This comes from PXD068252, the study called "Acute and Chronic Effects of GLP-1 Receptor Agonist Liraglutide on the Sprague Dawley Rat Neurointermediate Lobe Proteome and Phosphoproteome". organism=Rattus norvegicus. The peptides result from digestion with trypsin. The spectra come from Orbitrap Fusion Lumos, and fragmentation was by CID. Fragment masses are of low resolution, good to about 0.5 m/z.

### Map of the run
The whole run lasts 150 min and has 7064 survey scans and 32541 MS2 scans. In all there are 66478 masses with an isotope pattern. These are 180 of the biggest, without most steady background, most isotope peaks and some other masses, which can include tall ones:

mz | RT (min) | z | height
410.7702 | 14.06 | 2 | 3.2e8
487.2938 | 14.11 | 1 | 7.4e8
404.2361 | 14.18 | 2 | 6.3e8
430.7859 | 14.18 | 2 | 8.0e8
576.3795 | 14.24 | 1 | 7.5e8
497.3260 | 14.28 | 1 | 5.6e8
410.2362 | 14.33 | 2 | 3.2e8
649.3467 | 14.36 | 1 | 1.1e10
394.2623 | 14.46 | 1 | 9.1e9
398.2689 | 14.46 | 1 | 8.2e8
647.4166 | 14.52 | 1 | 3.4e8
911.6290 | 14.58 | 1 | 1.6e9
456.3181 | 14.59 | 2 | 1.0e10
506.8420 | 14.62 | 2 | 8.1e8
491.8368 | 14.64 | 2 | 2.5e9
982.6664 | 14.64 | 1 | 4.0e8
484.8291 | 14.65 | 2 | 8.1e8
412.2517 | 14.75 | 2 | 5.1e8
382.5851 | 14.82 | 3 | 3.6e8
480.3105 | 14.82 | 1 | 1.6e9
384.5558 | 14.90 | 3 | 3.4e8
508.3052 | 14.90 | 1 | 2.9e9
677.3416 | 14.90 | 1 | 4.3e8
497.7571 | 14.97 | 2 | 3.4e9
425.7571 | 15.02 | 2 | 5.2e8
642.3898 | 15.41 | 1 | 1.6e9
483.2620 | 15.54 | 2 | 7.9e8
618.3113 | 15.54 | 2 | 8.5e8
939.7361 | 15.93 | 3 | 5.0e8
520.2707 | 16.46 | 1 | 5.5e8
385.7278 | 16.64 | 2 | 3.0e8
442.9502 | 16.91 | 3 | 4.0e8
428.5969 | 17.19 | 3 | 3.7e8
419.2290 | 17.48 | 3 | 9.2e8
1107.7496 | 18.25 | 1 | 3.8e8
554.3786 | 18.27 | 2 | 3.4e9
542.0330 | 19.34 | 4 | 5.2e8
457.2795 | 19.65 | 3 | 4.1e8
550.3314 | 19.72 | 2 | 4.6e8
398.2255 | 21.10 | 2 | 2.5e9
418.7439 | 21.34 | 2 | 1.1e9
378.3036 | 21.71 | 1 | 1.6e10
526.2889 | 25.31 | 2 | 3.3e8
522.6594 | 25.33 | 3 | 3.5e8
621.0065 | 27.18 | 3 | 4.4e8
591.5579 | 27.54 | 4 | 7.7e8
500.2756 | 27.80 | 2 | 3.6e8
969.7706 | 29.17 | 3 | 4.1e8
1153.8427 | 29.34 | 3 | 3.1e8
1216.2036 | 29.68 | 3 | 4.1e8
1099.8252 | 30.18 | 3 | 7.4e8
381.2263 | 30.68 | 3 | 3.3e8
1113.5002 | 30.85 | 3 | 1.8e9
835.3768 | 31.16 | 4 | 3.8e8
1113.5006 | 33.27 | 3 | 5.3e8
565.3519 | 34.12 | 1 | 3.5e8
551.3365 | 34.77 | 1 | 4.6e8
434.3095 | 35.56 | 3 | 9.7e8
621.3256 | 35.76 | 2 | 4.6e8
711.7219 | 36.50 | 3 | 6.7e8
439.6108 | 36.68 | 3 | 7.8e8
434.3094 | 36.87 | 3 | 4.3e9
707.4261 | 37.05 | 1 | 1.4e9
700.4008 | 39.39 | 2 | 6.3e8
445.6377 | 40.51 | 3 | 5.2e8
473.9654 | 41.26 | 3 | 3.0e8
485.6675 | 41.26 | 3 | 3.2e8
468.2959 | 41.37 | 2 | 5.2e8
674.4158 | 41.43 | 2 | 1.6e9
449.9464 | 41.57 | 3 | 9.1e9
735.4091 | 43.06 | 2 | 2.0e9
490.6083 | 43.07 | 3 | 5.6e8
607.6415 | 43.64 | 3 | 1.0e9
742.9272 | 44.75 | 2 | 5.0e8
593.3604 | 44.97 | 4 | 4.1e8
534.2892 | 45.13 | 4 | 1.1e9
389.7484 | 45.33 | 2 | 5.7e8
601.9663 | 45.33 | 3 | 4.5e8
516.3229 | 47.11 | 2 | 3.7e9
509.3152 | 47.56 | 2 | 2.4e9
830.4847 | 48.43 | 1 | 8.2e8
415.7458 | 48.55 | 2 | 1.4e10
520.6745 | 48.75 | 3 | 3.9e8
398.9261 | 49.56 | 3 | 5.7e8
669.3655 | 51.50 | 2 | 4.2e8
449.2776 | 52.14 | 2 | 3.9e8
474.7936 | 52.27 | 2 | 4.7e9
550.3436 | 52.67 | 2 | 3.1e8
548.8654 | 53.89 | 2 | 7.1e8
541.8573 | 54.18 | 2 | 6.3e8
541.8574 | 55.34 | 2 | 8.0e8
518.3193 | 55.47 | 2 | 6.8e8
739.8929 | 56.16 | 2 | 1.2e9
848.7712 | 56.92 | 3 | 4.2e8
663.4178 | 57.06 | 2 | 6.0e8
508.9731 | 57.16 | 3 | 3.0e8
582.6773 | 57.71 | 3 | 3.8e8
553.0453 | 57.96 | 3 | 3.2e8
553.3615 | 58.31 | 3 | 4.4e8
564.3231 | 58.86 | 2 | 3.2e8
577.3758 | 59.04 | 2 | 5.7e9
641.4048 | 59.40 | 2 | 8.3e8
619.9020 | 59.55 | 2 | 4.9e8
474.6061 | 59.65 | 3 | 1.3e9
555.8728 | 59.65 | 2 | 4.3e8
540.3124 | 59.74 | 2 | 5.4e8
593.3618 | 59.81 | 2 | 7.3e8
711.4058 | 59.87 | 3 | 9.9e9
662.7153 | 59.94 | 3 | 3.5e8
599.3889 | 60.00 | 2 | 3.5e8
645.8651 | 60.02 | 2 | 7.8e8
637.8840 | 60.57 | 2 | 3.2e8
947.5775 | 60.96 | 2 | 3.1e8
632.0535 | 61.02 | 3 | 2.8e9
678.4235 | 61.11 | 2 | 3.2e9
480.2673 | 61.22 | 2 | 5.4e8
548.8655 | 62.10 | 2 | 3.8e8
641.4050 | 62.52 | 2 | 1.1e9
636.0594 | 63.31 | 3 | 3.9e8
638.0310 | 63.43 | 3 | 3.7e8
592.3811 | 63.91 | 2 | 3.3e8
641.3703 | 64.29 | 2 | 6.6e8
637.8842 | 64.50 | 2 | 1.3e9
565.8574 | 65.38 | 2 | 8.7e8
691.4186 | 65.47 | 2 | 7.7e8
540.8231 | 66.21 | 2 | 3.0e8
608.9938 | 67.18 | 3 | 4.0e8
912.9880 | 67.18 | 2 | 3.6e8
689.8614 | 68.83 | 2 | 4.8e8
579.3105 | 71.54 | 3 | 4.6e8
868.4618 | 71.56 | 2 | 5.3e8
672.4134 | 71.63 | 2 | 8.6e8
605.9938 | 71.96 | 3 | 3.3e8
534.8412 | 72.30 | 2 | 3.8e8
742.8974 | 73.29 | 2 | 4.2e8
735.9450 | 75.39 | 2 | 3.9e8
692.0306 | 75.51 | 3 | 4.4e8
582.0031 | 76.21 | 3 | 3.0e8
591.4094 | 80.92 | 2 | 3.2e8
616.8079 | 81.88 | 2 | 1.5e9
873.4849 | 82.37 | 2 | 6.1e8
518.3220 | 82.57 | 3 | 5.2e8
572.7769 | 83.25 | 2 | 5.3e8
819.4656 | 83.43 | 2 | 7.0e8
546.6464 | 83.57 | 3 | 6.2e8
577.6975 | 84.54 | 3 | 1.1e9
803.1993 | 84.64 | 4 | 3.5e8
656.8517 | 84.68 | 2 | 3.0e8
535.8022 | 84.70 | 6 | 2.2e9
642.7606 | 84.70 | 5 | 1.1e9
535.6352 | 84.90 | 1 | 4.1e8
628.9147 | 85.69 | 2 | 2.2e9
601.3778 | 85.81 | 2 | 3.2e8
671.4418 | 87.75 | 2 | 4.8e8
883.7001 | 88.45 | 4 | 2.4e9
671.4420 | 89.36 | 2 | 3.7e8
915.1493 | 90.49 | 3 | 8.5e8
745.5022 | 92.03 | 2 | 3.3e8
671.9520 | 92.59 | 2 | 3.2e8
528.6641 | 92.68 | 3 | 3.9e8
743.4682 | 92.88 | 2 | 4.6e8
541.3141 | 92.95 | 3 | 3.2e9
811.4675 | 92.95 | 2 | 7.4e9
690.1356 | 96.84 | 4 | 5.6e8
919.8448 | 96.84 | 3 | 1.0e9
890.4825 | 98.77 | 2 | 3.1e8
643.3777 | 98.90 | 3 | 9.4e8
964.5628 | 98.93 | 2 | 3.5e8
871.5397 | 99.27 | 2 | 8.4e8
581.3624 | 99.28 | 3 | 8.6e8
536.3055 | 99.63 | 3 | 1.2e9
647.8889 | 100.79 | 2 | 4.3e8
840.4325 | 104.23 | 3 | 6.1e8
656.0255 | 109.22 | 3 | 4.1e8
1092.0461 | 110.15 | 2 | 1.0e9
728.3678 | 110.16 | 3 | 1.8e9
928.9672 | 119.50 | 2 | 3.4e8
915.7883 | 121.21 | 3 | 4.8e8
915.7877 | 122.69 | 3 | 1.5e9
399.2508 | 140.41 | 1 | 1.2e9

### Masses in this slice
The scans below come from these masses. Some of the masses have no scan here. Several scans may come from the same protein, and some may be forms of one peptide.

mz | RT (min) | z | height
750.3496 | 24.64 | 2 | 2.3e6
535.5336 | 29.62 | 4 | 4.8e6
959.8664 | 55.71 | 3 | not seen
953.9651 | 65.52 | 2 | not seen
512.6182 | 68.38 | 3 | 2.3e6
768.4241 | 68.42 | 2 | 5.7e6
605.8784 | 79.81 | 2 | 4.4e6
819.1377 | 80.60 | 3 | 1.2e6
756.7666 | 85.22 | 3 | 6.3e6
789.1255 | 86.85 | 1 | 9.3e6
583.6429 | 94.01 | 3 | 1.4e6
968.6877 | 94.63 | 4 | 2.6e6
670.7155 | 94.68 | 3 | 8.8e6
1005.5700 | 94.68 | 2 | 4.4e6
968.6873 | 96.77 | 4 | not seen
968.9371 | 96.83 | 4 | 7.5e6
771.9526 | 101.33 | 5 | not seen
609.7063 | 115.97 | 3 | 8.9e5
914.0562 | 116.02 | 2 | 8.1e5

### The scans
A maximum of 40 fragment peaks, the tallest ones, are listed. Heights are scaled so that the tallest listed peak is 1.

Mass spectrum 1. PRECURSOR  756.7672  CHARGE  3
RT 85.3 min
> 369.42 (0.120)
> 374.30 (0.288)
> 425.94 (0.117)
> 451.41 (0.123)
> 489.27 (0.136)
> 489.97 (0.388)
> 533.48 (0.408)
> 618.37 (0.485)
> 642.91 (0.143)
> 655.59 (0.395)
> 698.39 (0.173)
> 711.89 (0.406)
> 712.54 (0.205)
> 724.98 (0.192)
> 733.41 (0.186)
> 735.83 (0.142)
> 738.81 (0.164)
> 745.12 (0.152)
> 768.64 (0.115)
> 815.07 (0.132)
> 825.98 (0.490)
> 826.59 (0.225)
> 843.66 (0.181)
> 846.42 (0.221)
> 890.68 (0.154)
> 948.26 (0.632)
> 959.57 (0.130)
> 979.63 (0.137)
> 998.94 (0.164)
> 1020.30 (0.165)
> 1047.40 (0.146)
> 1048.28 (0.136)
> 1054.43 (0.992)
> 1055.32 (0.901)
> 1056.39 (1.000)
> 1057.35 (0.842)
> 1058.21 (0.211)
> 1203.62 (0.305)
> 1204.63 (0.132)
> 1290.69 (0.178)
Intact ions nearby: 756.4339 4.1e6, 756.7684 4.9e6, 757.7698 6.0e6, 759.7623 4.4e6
Peak labels: y3 +QAR 374.30; y4 +D 489.27; y5 +E 618.37; y6 +D 733.41; y7 +L 846.42; y8 +I 959.57; y10 +PF 1203.62; y11 +S 1290.69; b1(2+) +[TMTpro]-K[TMTpro] 369.42; b2(2+) +L 425.94; b3(2+) +Q 489.97; b4(2+) +S 533.48; b6(2+) +PF 655.59; b7(2+) +I 711.89; b8(2+) +L 768.64; b9(2+) +D 825.98; b10(2+) +E 890.68; b11(2+) +D 948.26; y10 13C 1204.63
Sequence: [TMTpro]-K[TMTpro]LQSPFILDEDQAR
Assignment confidence: firm

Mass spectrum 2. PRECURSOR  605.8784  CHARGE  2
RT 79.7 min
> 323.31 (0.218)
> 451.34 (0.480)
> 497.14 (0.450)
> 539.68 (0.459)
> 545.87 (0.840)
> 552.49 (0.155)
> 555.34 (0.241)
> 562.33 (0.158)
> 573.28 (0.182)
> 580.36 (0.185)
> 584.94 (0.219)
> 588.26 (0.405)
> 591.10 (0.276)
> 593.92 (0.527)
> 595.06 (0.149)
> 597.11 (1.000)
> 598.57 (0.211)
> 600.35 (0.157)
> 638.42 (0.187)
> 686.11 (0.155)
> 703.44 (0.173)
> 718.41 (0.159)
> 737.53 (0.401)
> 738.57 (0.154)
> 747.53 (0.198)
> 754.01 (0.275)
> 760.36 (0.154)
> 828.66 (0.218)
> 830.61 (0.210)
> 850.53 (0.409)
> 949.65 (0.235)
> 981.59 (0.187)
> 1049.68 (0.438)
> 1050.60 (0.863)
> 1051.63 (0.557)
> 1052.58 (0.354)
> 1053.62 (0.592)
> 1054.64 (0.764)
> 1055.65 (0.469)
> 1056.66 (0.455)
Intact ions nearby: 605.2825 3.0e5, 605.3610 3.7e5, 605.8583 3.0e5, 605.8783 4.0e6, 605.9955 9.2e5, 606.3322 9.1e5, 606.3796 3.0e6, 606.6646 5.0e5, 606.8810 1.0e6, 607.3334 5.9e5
Peak labels: y5 573.28; b3 +[TMTpro]-GYL 638.42; b4 +V 737.53; b5 +I 850.53; b6 +V 949.65; y5-H2O 555.34; a2 497.14; precursor-H2O(2+) 597.11; b4 13C 738.57
Sequence: [TMTpro]-GYLVIVSR
Assignment confidence: firm

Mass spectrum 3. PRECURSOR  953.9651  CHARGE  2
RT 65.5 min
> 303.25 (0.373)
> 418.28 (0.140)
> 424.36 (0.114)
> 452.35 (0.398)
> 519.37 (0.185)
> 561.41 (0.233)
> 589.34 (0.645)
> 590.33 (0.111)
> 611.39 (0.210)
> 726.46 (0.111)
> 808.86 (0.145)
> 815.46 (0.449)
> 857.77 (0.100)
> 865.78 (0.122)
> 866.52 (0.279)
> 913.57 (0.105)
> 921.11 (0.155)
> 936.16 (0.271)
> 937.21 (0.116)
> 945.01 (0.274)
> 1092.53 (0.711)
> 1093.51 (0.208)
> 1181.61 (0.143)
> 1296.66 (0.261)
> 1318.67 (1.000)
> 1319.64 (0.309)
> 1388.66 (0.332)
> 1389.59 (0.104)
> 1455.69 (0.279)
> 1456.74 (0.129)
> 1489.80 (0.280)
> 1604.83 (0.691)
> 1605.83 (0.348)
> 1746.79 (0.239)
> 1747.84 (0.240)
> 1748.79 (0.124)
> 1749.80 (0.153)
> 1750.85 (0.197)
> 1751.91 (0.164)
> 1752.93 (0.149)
Peak labels: y2 +QR 303.25; y3 +D 418.28; y9 1092.53; y10(2+) +E 611.39; y11 +P 1318.67; y12 +H 1455.69; b1 +[TMTpro]-F 452.35; b2 +H 589.34; b4 +PE 815.46; b10 1489.80; b11 +D 1604.83; a1 424.36; a2 561.41; precursor-H2O(2+) 945.01; b2 13C 590.33; y9 13C 1093.51; y11 13C 1319.64; y12 13C 1456.74; b11 13C 1605.83
Sequence: [TMTpro]-FHPEPYGLEDDQR
Assignment confidence: firm

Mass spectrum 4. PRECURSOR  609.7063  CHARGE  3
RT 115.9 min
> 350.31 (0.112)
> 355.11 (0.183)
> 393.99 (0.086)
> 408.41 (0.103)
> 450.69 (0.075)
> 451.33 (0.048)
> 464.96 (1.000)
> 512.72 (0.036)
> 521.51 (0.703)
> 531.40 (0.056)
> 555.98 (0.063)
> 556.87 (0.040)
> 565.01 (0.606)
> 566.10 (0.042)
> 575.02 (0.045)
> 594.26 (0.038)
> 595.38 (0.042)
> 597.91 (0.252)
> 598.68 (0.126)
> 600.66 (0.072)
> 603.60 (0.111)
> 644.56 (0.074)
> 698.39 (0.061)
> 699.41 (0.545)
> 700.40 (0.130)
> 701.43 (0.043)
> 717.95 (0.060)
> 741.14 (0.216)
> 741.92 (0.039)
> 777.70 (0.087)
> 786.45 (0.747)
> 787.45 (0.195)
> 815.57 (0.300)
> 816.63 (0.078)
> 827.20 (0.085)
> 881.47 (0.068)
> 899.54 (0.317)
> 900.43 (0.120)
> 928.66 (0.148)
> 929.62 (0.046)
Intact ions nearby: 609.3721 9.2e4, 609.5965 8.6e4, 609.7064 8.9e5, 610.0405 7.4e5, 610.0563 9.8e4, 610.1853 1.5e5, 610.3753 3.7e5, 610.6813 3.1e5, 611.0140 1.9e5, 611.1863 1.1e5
Peak labels: y6 699.41; y6(2+) 350.31; y7 +S 786.45; y7(2+) 393.99; y8 +L 899.54; b2 +[TMTpro]-LL 531.40; b3 +L 644.56; b5 +GN 815.57; b5(2+) 408.41; b6 +L 928.66; b6(2+) 464.96; b7(2+) +L 521.51; b8(2+) +S 565.01; b12(2+) 777.70; b13(2+) +V 827.20; y6 13C 700.40; y7 13C 787.45; b5 13C 816.63; y8 13C 900.43; b6 13C 929.62
Sequence: [TMTpro]-LLLGNLLSPDNVVR
Assignment confidence: firm

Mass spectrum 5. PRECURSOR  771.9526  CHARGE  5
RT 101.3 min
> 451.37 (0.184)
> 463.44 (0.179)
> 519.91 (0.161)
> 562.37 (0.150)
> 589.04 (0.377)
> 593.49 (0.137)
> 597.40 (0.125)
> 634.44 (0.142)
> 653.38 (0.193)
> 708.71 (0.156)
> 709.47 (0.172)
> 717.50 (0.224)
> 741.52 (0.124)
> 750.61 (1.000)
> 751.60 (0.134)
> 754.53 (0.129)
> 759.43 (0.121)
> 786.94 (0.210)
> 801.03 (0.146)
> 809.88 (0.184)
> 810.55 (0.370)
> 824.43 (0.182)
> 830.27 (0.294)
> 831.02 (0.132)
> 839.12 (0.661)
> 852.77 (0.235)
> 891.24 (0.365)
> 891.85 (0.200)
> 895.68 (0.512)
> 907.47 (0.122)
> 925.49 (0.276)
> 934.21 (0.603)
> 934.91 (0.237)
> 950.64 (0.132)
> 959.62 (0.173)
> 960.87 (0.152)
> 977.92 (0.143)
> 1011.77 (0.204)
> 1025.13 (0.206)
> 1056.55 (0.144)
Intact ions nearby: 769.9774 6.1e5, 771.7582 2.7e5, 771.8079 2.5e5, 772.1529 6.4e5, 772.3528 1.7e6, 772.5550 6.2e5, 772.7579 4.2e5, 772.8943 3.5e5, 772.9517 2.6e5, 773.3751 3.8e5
Peak labels: y1 +K[TMTpro] 451.37; y8(2+) 589.04; y9(2+) +E 653.38; y10(2+) +Q 717.50; y12(2+) +QD 839.12; y13(2+) +L 895.68; y14(2+) +M 960.87; y21(3+) 891.24; y22(3+) +E 934.21; b2 +[TMTpro]-QE 562.37; b3 +F 709.47; b4 +D 824.43; b5 +T 925.49; b6 +M 1056.55; b10(2+) 750.61; b5-H2O 907.47; b14-H2O(2+) 959.62; b15-H2O(2+) 1025.13; y15(2+) or y24(3+) 1011.77
Sequence: [TMTpro]-QEFDTMEDQAGDYTMLQDQEGDMDHGLK[TMTpro]
Assignment confidence: firm

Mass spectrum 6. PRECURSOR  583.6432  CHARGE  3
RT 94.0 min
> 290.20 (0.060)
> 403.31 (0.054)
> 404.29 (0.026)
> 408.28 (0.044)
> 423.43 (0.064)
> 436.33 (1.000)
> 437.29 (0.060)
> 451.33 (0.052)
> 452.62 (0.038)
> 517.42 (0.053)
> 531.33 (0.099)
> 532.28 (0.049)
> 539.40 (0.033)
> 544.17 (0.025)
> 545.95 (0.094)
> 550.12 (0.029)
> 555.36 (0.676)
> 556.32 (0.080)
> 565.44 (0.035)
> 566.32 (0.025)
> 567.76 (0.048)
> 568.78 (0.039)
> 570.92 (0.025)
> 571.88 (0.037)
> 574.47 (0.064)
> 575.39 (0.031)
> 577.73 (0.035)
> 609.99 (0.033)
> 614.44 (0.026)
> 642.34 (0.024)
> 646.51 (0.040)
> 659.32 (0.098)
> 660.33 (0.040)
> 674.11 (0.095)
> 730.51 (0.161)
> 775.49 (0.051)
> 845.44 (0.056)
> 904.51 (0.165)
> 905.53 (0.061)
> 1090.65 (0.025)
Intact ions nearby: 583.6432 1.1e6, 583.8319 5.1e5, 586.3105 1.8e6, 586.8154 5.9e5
Peak labels: y2 +DR 290.20; y3 +I 403.31; y4 +Q 531.33; y5 +Q 659.32; y6 +W 845.44; y6(2+) 423.43; b2 +[TMTpro]-VI 517.42; b3 +E 646.51; b4 +E 775.49; b5 +E 904.51; b6 +W 1090.65; b6(2+) 545.95; b7(2+) +Q 609.99; b8(2+) +Q 674.11; b9(2+) +I 730.51; y5-NH3 642.34; y5 13C 660.33; b5 13C 905.53
Sequence: [TMTpro]-VIEEEWQQIDR
Assignment confidence: firm

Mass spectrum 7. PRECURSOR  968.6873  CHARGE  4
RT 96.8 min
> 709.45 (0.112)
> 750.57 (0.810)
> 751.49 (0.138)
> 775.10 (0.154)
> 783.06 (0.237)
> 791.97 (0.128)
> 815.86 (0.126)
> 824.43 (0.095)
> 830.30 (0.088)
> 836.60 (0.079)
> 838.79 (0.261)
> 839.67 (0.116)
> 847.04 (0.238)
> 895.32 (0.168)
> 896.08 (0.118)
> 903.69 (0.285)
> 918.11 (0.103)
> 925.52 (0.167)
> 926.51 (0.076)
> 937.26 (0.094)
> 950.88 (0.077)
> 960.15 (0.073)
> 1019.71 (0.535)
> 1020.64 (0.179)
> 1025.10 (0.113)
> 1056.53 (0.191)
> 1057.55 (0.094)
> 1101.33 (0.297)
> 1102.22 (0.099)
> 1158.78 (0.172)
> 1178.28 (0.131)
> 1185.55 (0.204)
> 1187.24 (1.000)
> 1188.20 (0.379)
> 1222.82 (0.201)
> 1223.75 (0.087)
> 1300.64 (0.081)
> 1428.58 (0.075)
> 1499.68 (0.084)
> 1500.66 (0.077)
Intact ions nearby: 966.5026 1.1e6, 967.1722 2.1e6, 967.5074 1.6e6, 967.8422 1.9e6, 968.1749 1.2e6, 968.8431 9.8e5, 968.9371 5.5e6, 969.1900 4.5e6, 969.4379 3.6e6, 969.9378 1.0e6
Compared with scan 5, the neutral mass is about 15.99 Da heavier. Recurring here: that scan's b3, b4, b5, b6 and b10(2+). Shifted by that mass, divided by the ion's charge: scan 5's y12(2+) to 847.04, y13(2+) to 903.69.
Peak labels: y6 1020.64; y11(2+) 783.06; y12(2+) +Q 847.04; y13(2+) +L 903.69; y15(2+) +TM 1019.71; y16(2+) +Y 1101.33; y17(2+) +D 1158.78; y18(2+) +G 1187.24; y18(3+) 791.97; y19(2+) +A 1222.82; b3 +[TMTpro]-QEF 709.45; b4 +D 824.43; b5 +T 925.52; b6 +M 1056.53; b7 +E 1185.55; b8 +D 1300.64; b9 +Q 1428.58; b10 +A 1499.68; b10(2+) 750.57; b12(2+) +GD 836.60; b13(2+) +Y 918.11; y18-H2O(2+) 1178.28; b15-H2O(2+) 1025.10; b5 13C 926.51; b6 13C 1057.55; b10 13C 1500.66
Sequence: [TMTpro]-QEFDTMEDQAGDYTMLQDQEGDM[Oxidation]DHGLK[TMTpro]
Assignment confidence: fair
Runners-up: [TMTpro]-QEFDTMEDQAGDYTM[Oxidation]LQDQEGDMDHGLK[TMTpro] (speculative)

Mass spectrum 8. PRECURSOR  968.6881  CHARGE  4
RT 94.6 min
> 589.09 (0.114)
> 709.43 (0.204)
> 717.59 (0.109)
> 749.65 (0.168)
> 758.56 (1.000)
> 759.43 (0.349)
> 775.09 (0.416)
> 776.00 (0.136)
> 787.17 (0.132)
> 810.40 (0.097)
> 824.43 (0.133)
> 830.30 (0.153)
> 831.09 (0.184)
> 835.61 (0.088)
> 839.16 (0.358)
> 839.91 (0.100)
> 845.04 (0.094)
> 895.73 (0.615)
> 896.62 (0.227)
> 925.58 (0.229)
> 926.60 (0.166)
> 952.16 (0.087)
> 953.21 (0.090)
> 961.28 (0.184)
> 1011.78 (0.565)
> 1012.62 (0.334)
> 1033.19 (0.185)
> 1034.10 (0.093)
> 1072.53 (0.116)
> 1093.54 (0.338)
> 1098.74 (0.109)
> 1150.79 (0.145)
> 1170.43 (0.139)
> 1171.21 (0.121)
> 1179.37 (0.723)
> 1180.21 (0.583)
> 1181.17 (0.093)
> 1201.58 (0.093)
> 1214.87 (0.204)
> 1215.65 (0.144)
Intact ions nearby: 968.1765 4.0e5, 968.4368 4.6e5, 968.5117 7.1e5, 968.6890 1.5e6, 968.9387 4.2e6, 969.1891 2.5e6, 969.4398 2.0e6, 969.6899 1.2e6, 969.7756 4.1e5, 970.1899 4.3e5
Relative to scan 5, this peptide measures about 16.00 Da heavier. Shared peaks include that scan's b3, b4, b5, y8(2+), y10(2+), y12(2+), y13(2+) and y14(2+). Shifted by that mass: scan 5's b6 to 1072.53.
Peak labels: y4 758.56; y8(2+) 589.09; y10(2+) +QE 717.59; y11(2+) +D 775.09; y12(2+) +Q 839.16; y13(2+) +L 895.73; y14(2+) +M 961.28; y15(2+) +T 1011.78; y17(2+) +DY 1150.79; y18(2+) +G 1179.37; y19(2+) +A 1214.87; y19(3+) 810.40; b3 +[TMTpro]-QEF 709.43; b4 +D 824.43; b5 +T 925.58; b6 +M[Oxidation] 1072.53; b7 +E 1201.58; b16(2+) 1098.74; b15-H2O(2+) 1033.19; y4 13C 759.43; b5 13C 926.60
Sequence: [TMTpro]-QEFDTM[Oxidation]EDQAGDYTMLQDQEGDMDHGLK[TMTpro]
Assignment confidence: good
Runners-up: [TMTpro]-QEFDTMEDQAGDYTM[Oxidation]LQDQEGDMDHGLK[TMTpro] (speculative)

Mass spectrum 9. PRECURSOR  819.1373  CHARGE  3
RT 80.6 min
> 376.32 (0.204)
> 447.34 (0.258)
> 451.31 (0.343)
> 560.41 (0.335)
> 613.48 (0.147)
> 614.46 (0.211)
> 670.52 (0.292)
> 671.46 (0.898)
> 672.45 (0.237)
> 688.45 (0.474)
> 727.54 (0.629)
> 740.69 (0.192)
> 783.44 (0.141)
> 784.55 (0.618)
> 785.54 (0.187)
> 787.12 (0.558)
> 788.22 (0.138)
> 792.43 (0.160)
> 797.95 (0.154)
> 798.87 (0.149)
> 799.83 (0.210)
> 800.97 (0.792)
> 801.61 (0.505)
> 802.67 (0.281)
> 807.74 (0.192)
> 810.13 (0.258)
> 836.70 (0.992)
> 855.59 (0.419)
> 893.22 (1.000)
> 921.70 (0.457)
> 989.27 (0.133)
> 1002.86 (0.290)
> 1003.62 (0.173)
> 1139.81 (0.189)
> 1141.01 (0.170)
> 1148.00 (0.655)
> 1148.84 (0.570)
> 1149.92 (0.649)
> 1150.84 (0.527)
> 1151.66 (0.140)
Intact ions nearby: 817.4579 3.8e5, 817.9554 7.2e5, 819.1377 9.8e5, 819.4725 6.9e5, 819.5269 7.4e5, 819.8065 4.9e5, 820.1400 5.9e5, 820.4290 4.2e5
Peak labels: y1 +K[TMTpro] 451.31; y2 +Y 614.46; y3 +G 671.46; y4 +L 784.55; y5 +A 855.59; b5(2+) 613.48; b6(2+) +N 670.52; b7(2+) +N 727.54; b8(2+) +F 800.97; b9(2+) +A 836.70; b10(2+) +L 893.22; b11(2+) +G 921.70; b8-NH3(2+) or b8-H2O(2+) 792.43; y3 13C 672.45; y4 13C 785.54
Sequence: [TMTpro]-SK[TMTpro]LC[Carbamidomethyl]QNNFALGYK[TMTpro]
Assignment confidence: firm

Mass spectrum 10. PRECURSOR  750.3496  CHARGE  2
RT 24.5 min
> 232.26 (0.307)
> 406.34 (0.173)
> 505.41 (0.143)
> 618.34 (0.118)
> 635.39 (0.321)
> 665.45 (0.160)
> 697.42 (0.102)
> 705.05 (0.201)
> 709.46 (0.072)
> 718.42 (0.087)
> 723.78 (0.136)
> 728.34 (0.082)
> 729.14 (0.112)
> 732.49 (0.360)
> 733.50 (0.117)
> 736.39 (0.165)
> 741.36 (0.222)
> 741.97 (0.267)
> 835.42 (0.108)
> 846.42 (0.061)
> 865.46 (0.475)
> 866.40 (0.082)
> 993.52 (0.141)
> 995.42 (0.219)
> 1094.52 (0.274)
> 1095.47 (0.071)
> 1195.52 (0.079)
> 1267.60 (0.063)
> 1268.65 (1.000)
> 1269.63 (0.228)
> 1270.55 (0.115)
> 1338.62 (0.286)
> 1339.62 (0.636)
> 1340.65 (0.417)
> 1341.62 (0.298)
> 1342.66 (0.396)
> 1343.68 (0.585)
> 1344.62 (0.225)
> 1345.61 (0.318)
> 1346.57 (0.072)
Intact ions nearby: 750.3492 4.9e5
Peak labels: y2 +GR 232.26; y5 +QC[Carbamidomethyl]D 635.39; y7 +AE 835.42; y8 +C[Carbamidomethyl] 995.42; y9 +V 1094.52; b1 +[TMTpro]-T 406.34; b2 +V 505.41; b3 +C[Carbamidomethyl] 665.45; b4 +A 736.39; b5 +E 865.46; b6 +Q 993.52; b8 +C[Carbamidomethyl]D 1268.65; y5-NH3 618.34; b4-H2O 718.42; precursor-H2O(2+) 741.36; b5 13C 866.40; y9 13C 1095.47; b8 13C 1269.63
Sequence: [TMTpro]-TVC[Carbamidomethyl]AEQC[Carbamidomethyl]DGR
Assignment confidence: firm

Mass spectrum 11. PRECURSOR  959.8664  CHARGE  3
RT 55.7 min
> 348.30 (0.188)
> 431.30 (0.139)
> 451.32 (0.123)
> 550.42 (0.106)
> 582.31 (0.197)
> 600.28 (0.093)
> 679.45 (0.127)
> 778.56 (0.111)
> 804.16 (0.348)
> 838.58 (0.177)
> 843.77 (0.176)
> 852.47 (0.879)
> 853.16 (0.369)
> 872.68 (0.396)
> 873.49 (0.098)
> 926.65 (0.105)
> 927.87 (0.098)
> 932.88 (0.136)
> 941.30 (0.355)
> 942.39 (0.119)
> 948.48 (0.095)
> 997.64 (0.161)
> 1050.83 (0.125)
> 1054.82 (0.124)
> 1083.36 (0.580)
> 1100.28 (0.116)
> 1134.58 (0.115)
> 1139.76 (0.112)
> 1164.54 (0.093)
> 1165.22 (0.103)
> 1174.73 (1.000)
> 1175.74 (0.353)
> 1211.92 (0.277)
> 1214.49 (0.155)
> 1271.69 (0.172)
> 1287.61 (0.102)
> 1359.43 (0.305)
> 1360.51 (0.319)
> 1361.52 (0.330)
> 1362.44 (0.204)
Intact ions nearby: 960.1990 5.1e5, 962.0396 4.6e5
Peak labels: y1 +K[TMTpro] 451.32; y2 +V 550.42; y3 +E 679.45; y4 +V 778.56; y9 1174.73; y10(2+) +K[TMTpro] 804.16; y11(2+) +H 872.68; y12(2+) +H 941.30; y14(2+) +NI 1054.82; y15(2+) +G 1083.36; y16(2+) +L 1139.76; y18(2+) +GS 1211.92; b3 +[TMTpro]-C[Trioxidation]GS 600.28; b8 1134.58; b9 +H 1271.69; b10(2+) +K[TMTpro] 852.47; b15(2+) 1050.83; b16(2+) +V 1100.28; b17(2+) +E 1164.54; b18(2+) +V 1214.49; b10-H2O(2+) 843.77; b3-H2O or y11(3+) 582.31; b7 or y13(2+) 997.64; y9 13C 1175.74
Sequence: [TMTpro]-C[Trioxidation]GSLGNIHHK[TMTpro]PGGGQVEVK[TMTpro]
Assignment confidence: good

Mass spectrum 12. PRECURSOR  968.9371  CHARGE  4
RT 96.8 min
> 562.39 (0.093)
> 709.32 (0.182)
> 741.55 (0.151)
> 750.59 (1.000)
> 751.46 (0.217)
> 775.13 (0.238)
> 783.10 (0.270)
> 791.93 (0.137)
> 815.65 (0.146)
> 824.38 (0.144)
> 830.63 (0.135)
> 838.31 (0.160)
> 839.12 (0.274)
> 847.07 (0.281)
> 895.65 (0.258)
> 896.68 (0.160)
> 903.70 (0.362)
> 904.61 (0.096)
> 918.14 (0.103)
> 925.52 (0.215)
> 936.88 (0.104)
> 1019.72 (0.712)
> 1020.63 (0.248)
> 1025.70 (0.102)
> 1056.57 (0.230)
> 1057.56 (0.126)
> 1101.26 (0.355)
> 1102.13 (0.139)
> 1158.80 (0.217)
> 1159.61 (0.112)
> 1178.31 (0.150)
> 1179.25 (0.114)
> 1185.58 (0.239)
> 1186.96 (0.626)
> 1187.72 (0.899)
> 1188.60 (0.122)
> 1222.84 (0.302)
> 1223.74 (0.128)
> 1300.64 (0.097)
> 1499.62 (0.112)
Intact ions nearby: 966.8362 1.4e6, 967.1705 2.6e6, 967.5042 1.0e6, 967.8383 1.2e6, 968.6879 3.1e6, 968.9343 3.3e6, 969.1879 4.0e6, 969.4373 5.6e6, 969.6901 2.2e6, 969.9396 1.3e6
Peak labels: y6 1020.63; y11(2+) 783.10; y12(2+) +Q 847.07; y13(2+) +L 903.70; y15(2+) +TM 1019.72; y16(2+) +Y 1101.26; y17(2+) +D 1158.80; y18(2+) +G 1186.96; y18(3+) 791.93; y19(2+) +A 1222.84; y19(3+) 815.65; b2 +[TMTpro]-QE 562.39; b3 +F 709.32; b4 +D 824.38; b5 +T 925.52; b6 +M 1056.57; b7 +E 1185.58; b8 +D 1300.64; b10 +QA 1499.62; b10(2+) 750.59; y4-NH3 741.55; y18-H2O(2+) 1178.31; b6 13C 1057.56
Sequence: [TMTpro]-QEFDTMEDQAGDYTMLQDQEGDM[Oxidation]DHGLK[TMTpro] with an M+1 precursor
Assignment confidence: good

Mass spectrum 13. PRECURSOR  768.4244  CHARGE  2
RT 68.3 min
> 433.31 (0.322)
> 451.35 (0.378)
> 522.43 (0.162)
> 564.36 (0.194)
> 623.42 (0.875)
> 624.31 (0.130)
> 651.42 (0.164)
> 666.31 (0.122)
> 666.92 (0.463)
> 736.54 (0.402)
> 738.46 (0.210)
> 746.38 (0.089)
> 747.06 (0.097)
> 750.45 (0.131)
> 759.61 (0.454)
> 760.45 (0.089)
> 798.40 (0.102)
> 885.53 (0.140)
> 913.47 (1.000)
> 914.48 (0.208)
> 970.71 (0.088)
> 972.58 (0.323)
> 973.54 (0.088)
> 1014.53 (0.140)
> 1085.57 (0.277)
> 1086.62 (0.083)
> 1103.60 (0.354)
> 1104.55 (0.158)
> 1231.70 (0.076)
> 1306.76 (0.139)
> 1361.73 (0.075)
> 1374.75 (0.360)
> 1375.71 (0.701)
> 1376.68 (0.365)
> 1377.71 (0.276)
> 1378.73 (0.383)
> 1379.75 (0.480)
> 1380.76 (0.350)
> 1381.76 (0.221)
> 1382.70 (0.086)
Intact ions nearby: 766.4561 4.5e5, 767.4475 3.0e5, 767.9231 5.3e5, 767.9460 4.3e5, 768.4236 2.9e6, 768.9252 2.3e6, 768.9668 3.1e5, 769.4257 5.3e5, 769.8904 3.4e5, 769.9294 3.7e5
Peak labels: y1 +K[TMTpro] 451.35; y2 +A 522.43; y4 +DT 738.46; y5 +F 885.53; y6 +S 972.58; y7 +M 1103.60; b1 +[TMTpro]-Q 433.31; b2 +M 564.36; b3 +S 651.42; b4 +F 798.40; b5 +D 913.47; b6 +T 1014.53; b7 +A 1085.57; y3 or a3 623.42; precursor-H2O(2+) 759.61; b5 13C 914.48; y6 13C 973.54; y7 13C 1104.55
Sequence: [TMTpro]-QMSFDTAK[TMTpro]
Assignment confidence: firm

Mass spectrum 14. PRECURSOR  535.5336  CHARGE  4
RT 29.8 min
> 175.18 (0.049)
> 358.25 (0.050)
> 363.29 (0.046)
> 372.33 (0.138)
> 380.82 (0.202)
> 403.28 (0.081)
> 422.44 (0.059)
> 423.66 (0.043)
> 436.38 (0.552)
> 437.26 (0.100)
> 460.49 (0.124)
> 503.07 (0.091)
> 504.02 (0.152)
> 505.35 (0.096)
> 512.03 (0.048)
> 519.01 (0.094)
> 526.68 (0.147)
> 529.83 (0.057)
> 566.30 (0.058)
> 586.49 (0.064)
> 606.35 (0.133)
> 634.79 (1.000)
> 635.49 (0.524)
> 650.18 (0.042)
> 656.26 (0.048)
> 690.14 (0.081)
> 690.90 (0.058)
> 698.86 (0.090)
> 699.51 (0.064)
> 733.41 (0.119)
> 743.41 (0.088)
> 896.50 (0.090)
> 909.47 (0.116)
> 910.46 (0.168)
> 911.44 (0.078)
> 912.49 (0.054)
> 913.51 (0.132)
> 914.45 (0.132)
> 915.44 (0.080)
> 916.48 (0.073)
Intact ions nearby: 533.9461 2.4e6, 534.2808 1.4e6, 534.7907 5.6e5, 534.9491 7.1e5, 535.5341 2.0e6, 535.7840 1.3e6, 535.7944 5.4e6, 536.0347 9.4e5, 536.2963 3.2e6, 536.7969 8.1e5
Peak labels: y1 +R 175.18; y3 +VE 403.28; y9(2+) 529.83; y10(2+) +L 586.49; y11(2+) +P 634.79; y13(3+) +HQ 512.03; b2 +[TMTpro]-EA 505.35; b3 +T 606.35; b4 +H 743.41; b4(2+) 372.33; b5(2+) +Q 436.38; b14-H2O(2+) 909.47; y12(2+) or b10(2+) 698.86
Sequence: [TMTpro]-EATHQPLGTRPEDVER
Assignment confidence: firm

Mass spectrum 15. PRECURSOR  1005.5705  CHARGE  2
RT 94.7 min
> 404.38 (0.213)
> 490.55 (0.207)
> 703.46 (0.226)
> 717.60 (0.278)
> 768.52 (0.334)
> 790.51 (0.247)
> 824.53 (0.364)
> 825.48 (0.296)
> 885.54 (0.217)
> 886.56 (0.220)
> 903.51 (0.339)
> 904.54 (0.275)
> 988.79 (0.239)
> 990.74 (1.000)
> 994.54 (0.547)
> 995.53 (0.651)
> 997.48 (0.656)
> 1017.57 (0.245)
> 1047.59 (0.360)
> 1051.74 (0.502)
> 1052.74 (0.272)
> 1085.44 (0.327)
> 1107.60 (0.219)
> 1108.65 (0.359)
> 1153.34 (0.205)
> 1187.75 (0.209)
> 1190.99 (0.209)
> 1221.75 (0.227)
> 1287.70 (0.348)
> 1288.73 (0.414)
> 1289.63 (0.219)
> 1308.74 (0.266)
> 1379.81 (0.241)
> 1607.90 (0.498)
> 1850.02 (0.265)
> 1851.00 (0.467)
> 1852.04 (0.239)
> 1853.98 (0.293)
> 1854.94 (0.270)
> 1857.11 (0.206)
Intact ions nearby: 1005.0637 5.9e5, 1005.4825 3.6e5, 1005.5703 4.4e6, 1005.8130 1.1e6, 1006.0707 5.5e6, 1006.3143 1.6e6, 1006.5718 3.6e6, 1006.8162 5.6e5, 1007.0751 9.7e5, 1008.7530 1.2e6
Peak labels: y7 824.53; y9 +GL 994.54; y10 +I 1107.60; b1 +[TMTpro]-V 404.38; b4 +NNA 703.46; b5 +S 790.51; b6 +L 903.51; b6-H2O 885.54; b6-NH3 886.56; a2 490.55; a7 988.79; precursor-NH3(2+) 997.48
Sequence: [TMTpro]-VNNASLIGLGYTQSLR
Assignment confidence: good

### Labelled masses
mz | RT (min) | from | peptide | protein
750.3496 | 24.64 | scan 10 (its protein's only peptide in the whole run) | [TMTpro]-TVC[Carbamidomethyl]AEQC[Carbamidomethyl]DGR | Erbb4 (rests on one peptide)
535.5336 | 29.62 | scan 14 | [TMTpro]-EATHQPLGTRPEDVER | Mapt
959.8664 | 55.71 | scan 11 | [TMTpro]-C[Trioxidation]GSLGNIHHK[TMTpro]PGGGQVEVK[TMTpro] | Mapt
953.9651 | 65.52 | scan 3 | [TMTpro]-FHPEPYGLEDDQR | Ctnnd1
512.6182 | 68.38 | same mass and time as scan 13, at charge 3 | [TMTpro]-QMSFDTAK[TMTpro] | Vdac3
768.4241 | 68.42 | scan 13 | [TMTpro]-QMSFDTAK[TMTpro] | Vdac3
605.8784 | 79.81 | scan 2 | [TMTpro]-GYLVIVSR | Vps11
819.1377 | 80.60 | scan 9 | [TMTpro]-SK[TMTpro]LC[Carbamidomethyl]QNNFALGYK[TMTpro] | Vdac3
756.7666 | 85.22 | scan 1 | [TMTpro]-K[TMTpro]LQSPFILDEDQAR | Uap1l1
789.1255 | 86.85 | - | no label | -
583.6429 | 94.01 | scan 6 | [TMTpro]-VIEEEWQQIDR | Tmpo
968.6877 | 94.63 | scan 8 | [TMTpro]-QEFDTM[Oxidation]EDQAGDYTMLQDQEGDMDHGLK[TMTpro] (site uncertain) | Mapt
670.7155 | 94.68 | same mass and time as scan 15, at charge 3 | [TMTpro]-VNNASLIGLGYTQSLR | Vdac3
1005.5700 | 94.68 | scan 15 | [TMTpro]-VNNASLIGLGYTQSLR | Vdac3
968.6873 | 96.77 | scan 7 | [TMTpro]-QEFDTMEDQAGDYTMLQDQEGDM[Oxidation]DHGLK[TMTpro] (site uncertain) | Mapt
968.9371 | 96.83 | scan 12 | [TMTpro]-QEFDTMEDQAGDYTMLQDQEGDM[Oxidation]DHGLK[TMTpro] with an M+1 precursor | Mapt
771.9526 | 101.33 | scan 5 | [TMTpro]-QEFDTMEDQAGDYTMLQDQEGDMDHGLK[TMTpro] | Mapt
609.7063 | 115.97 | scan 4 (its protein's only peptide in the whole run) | [TMTpro]-LLLGNLLSPDNVVR | Ipo5 (rests on one peptide)
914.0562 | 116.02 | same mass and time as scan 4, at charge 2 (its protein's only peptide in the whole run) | [TMTpro]-LLLGNLLSPDNVVR | Ipo5 (rests on one peptide)

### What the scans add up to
- Scans 5, 7, 8, 11, 12 and 14: 3 peptides of Microtubule-associated protein tau (Mapt, P19332). These scans cover residues 6-33, 164-179 and 633-651 of its 752 residues.
- Scans 9, 13 and 15: 3 peptides of Non-selective voltage-gated ion channel VDAC3 (Vdac3, Q9R1Z0). These scans cover residues 154-174 and 237-252 of its 283 residues.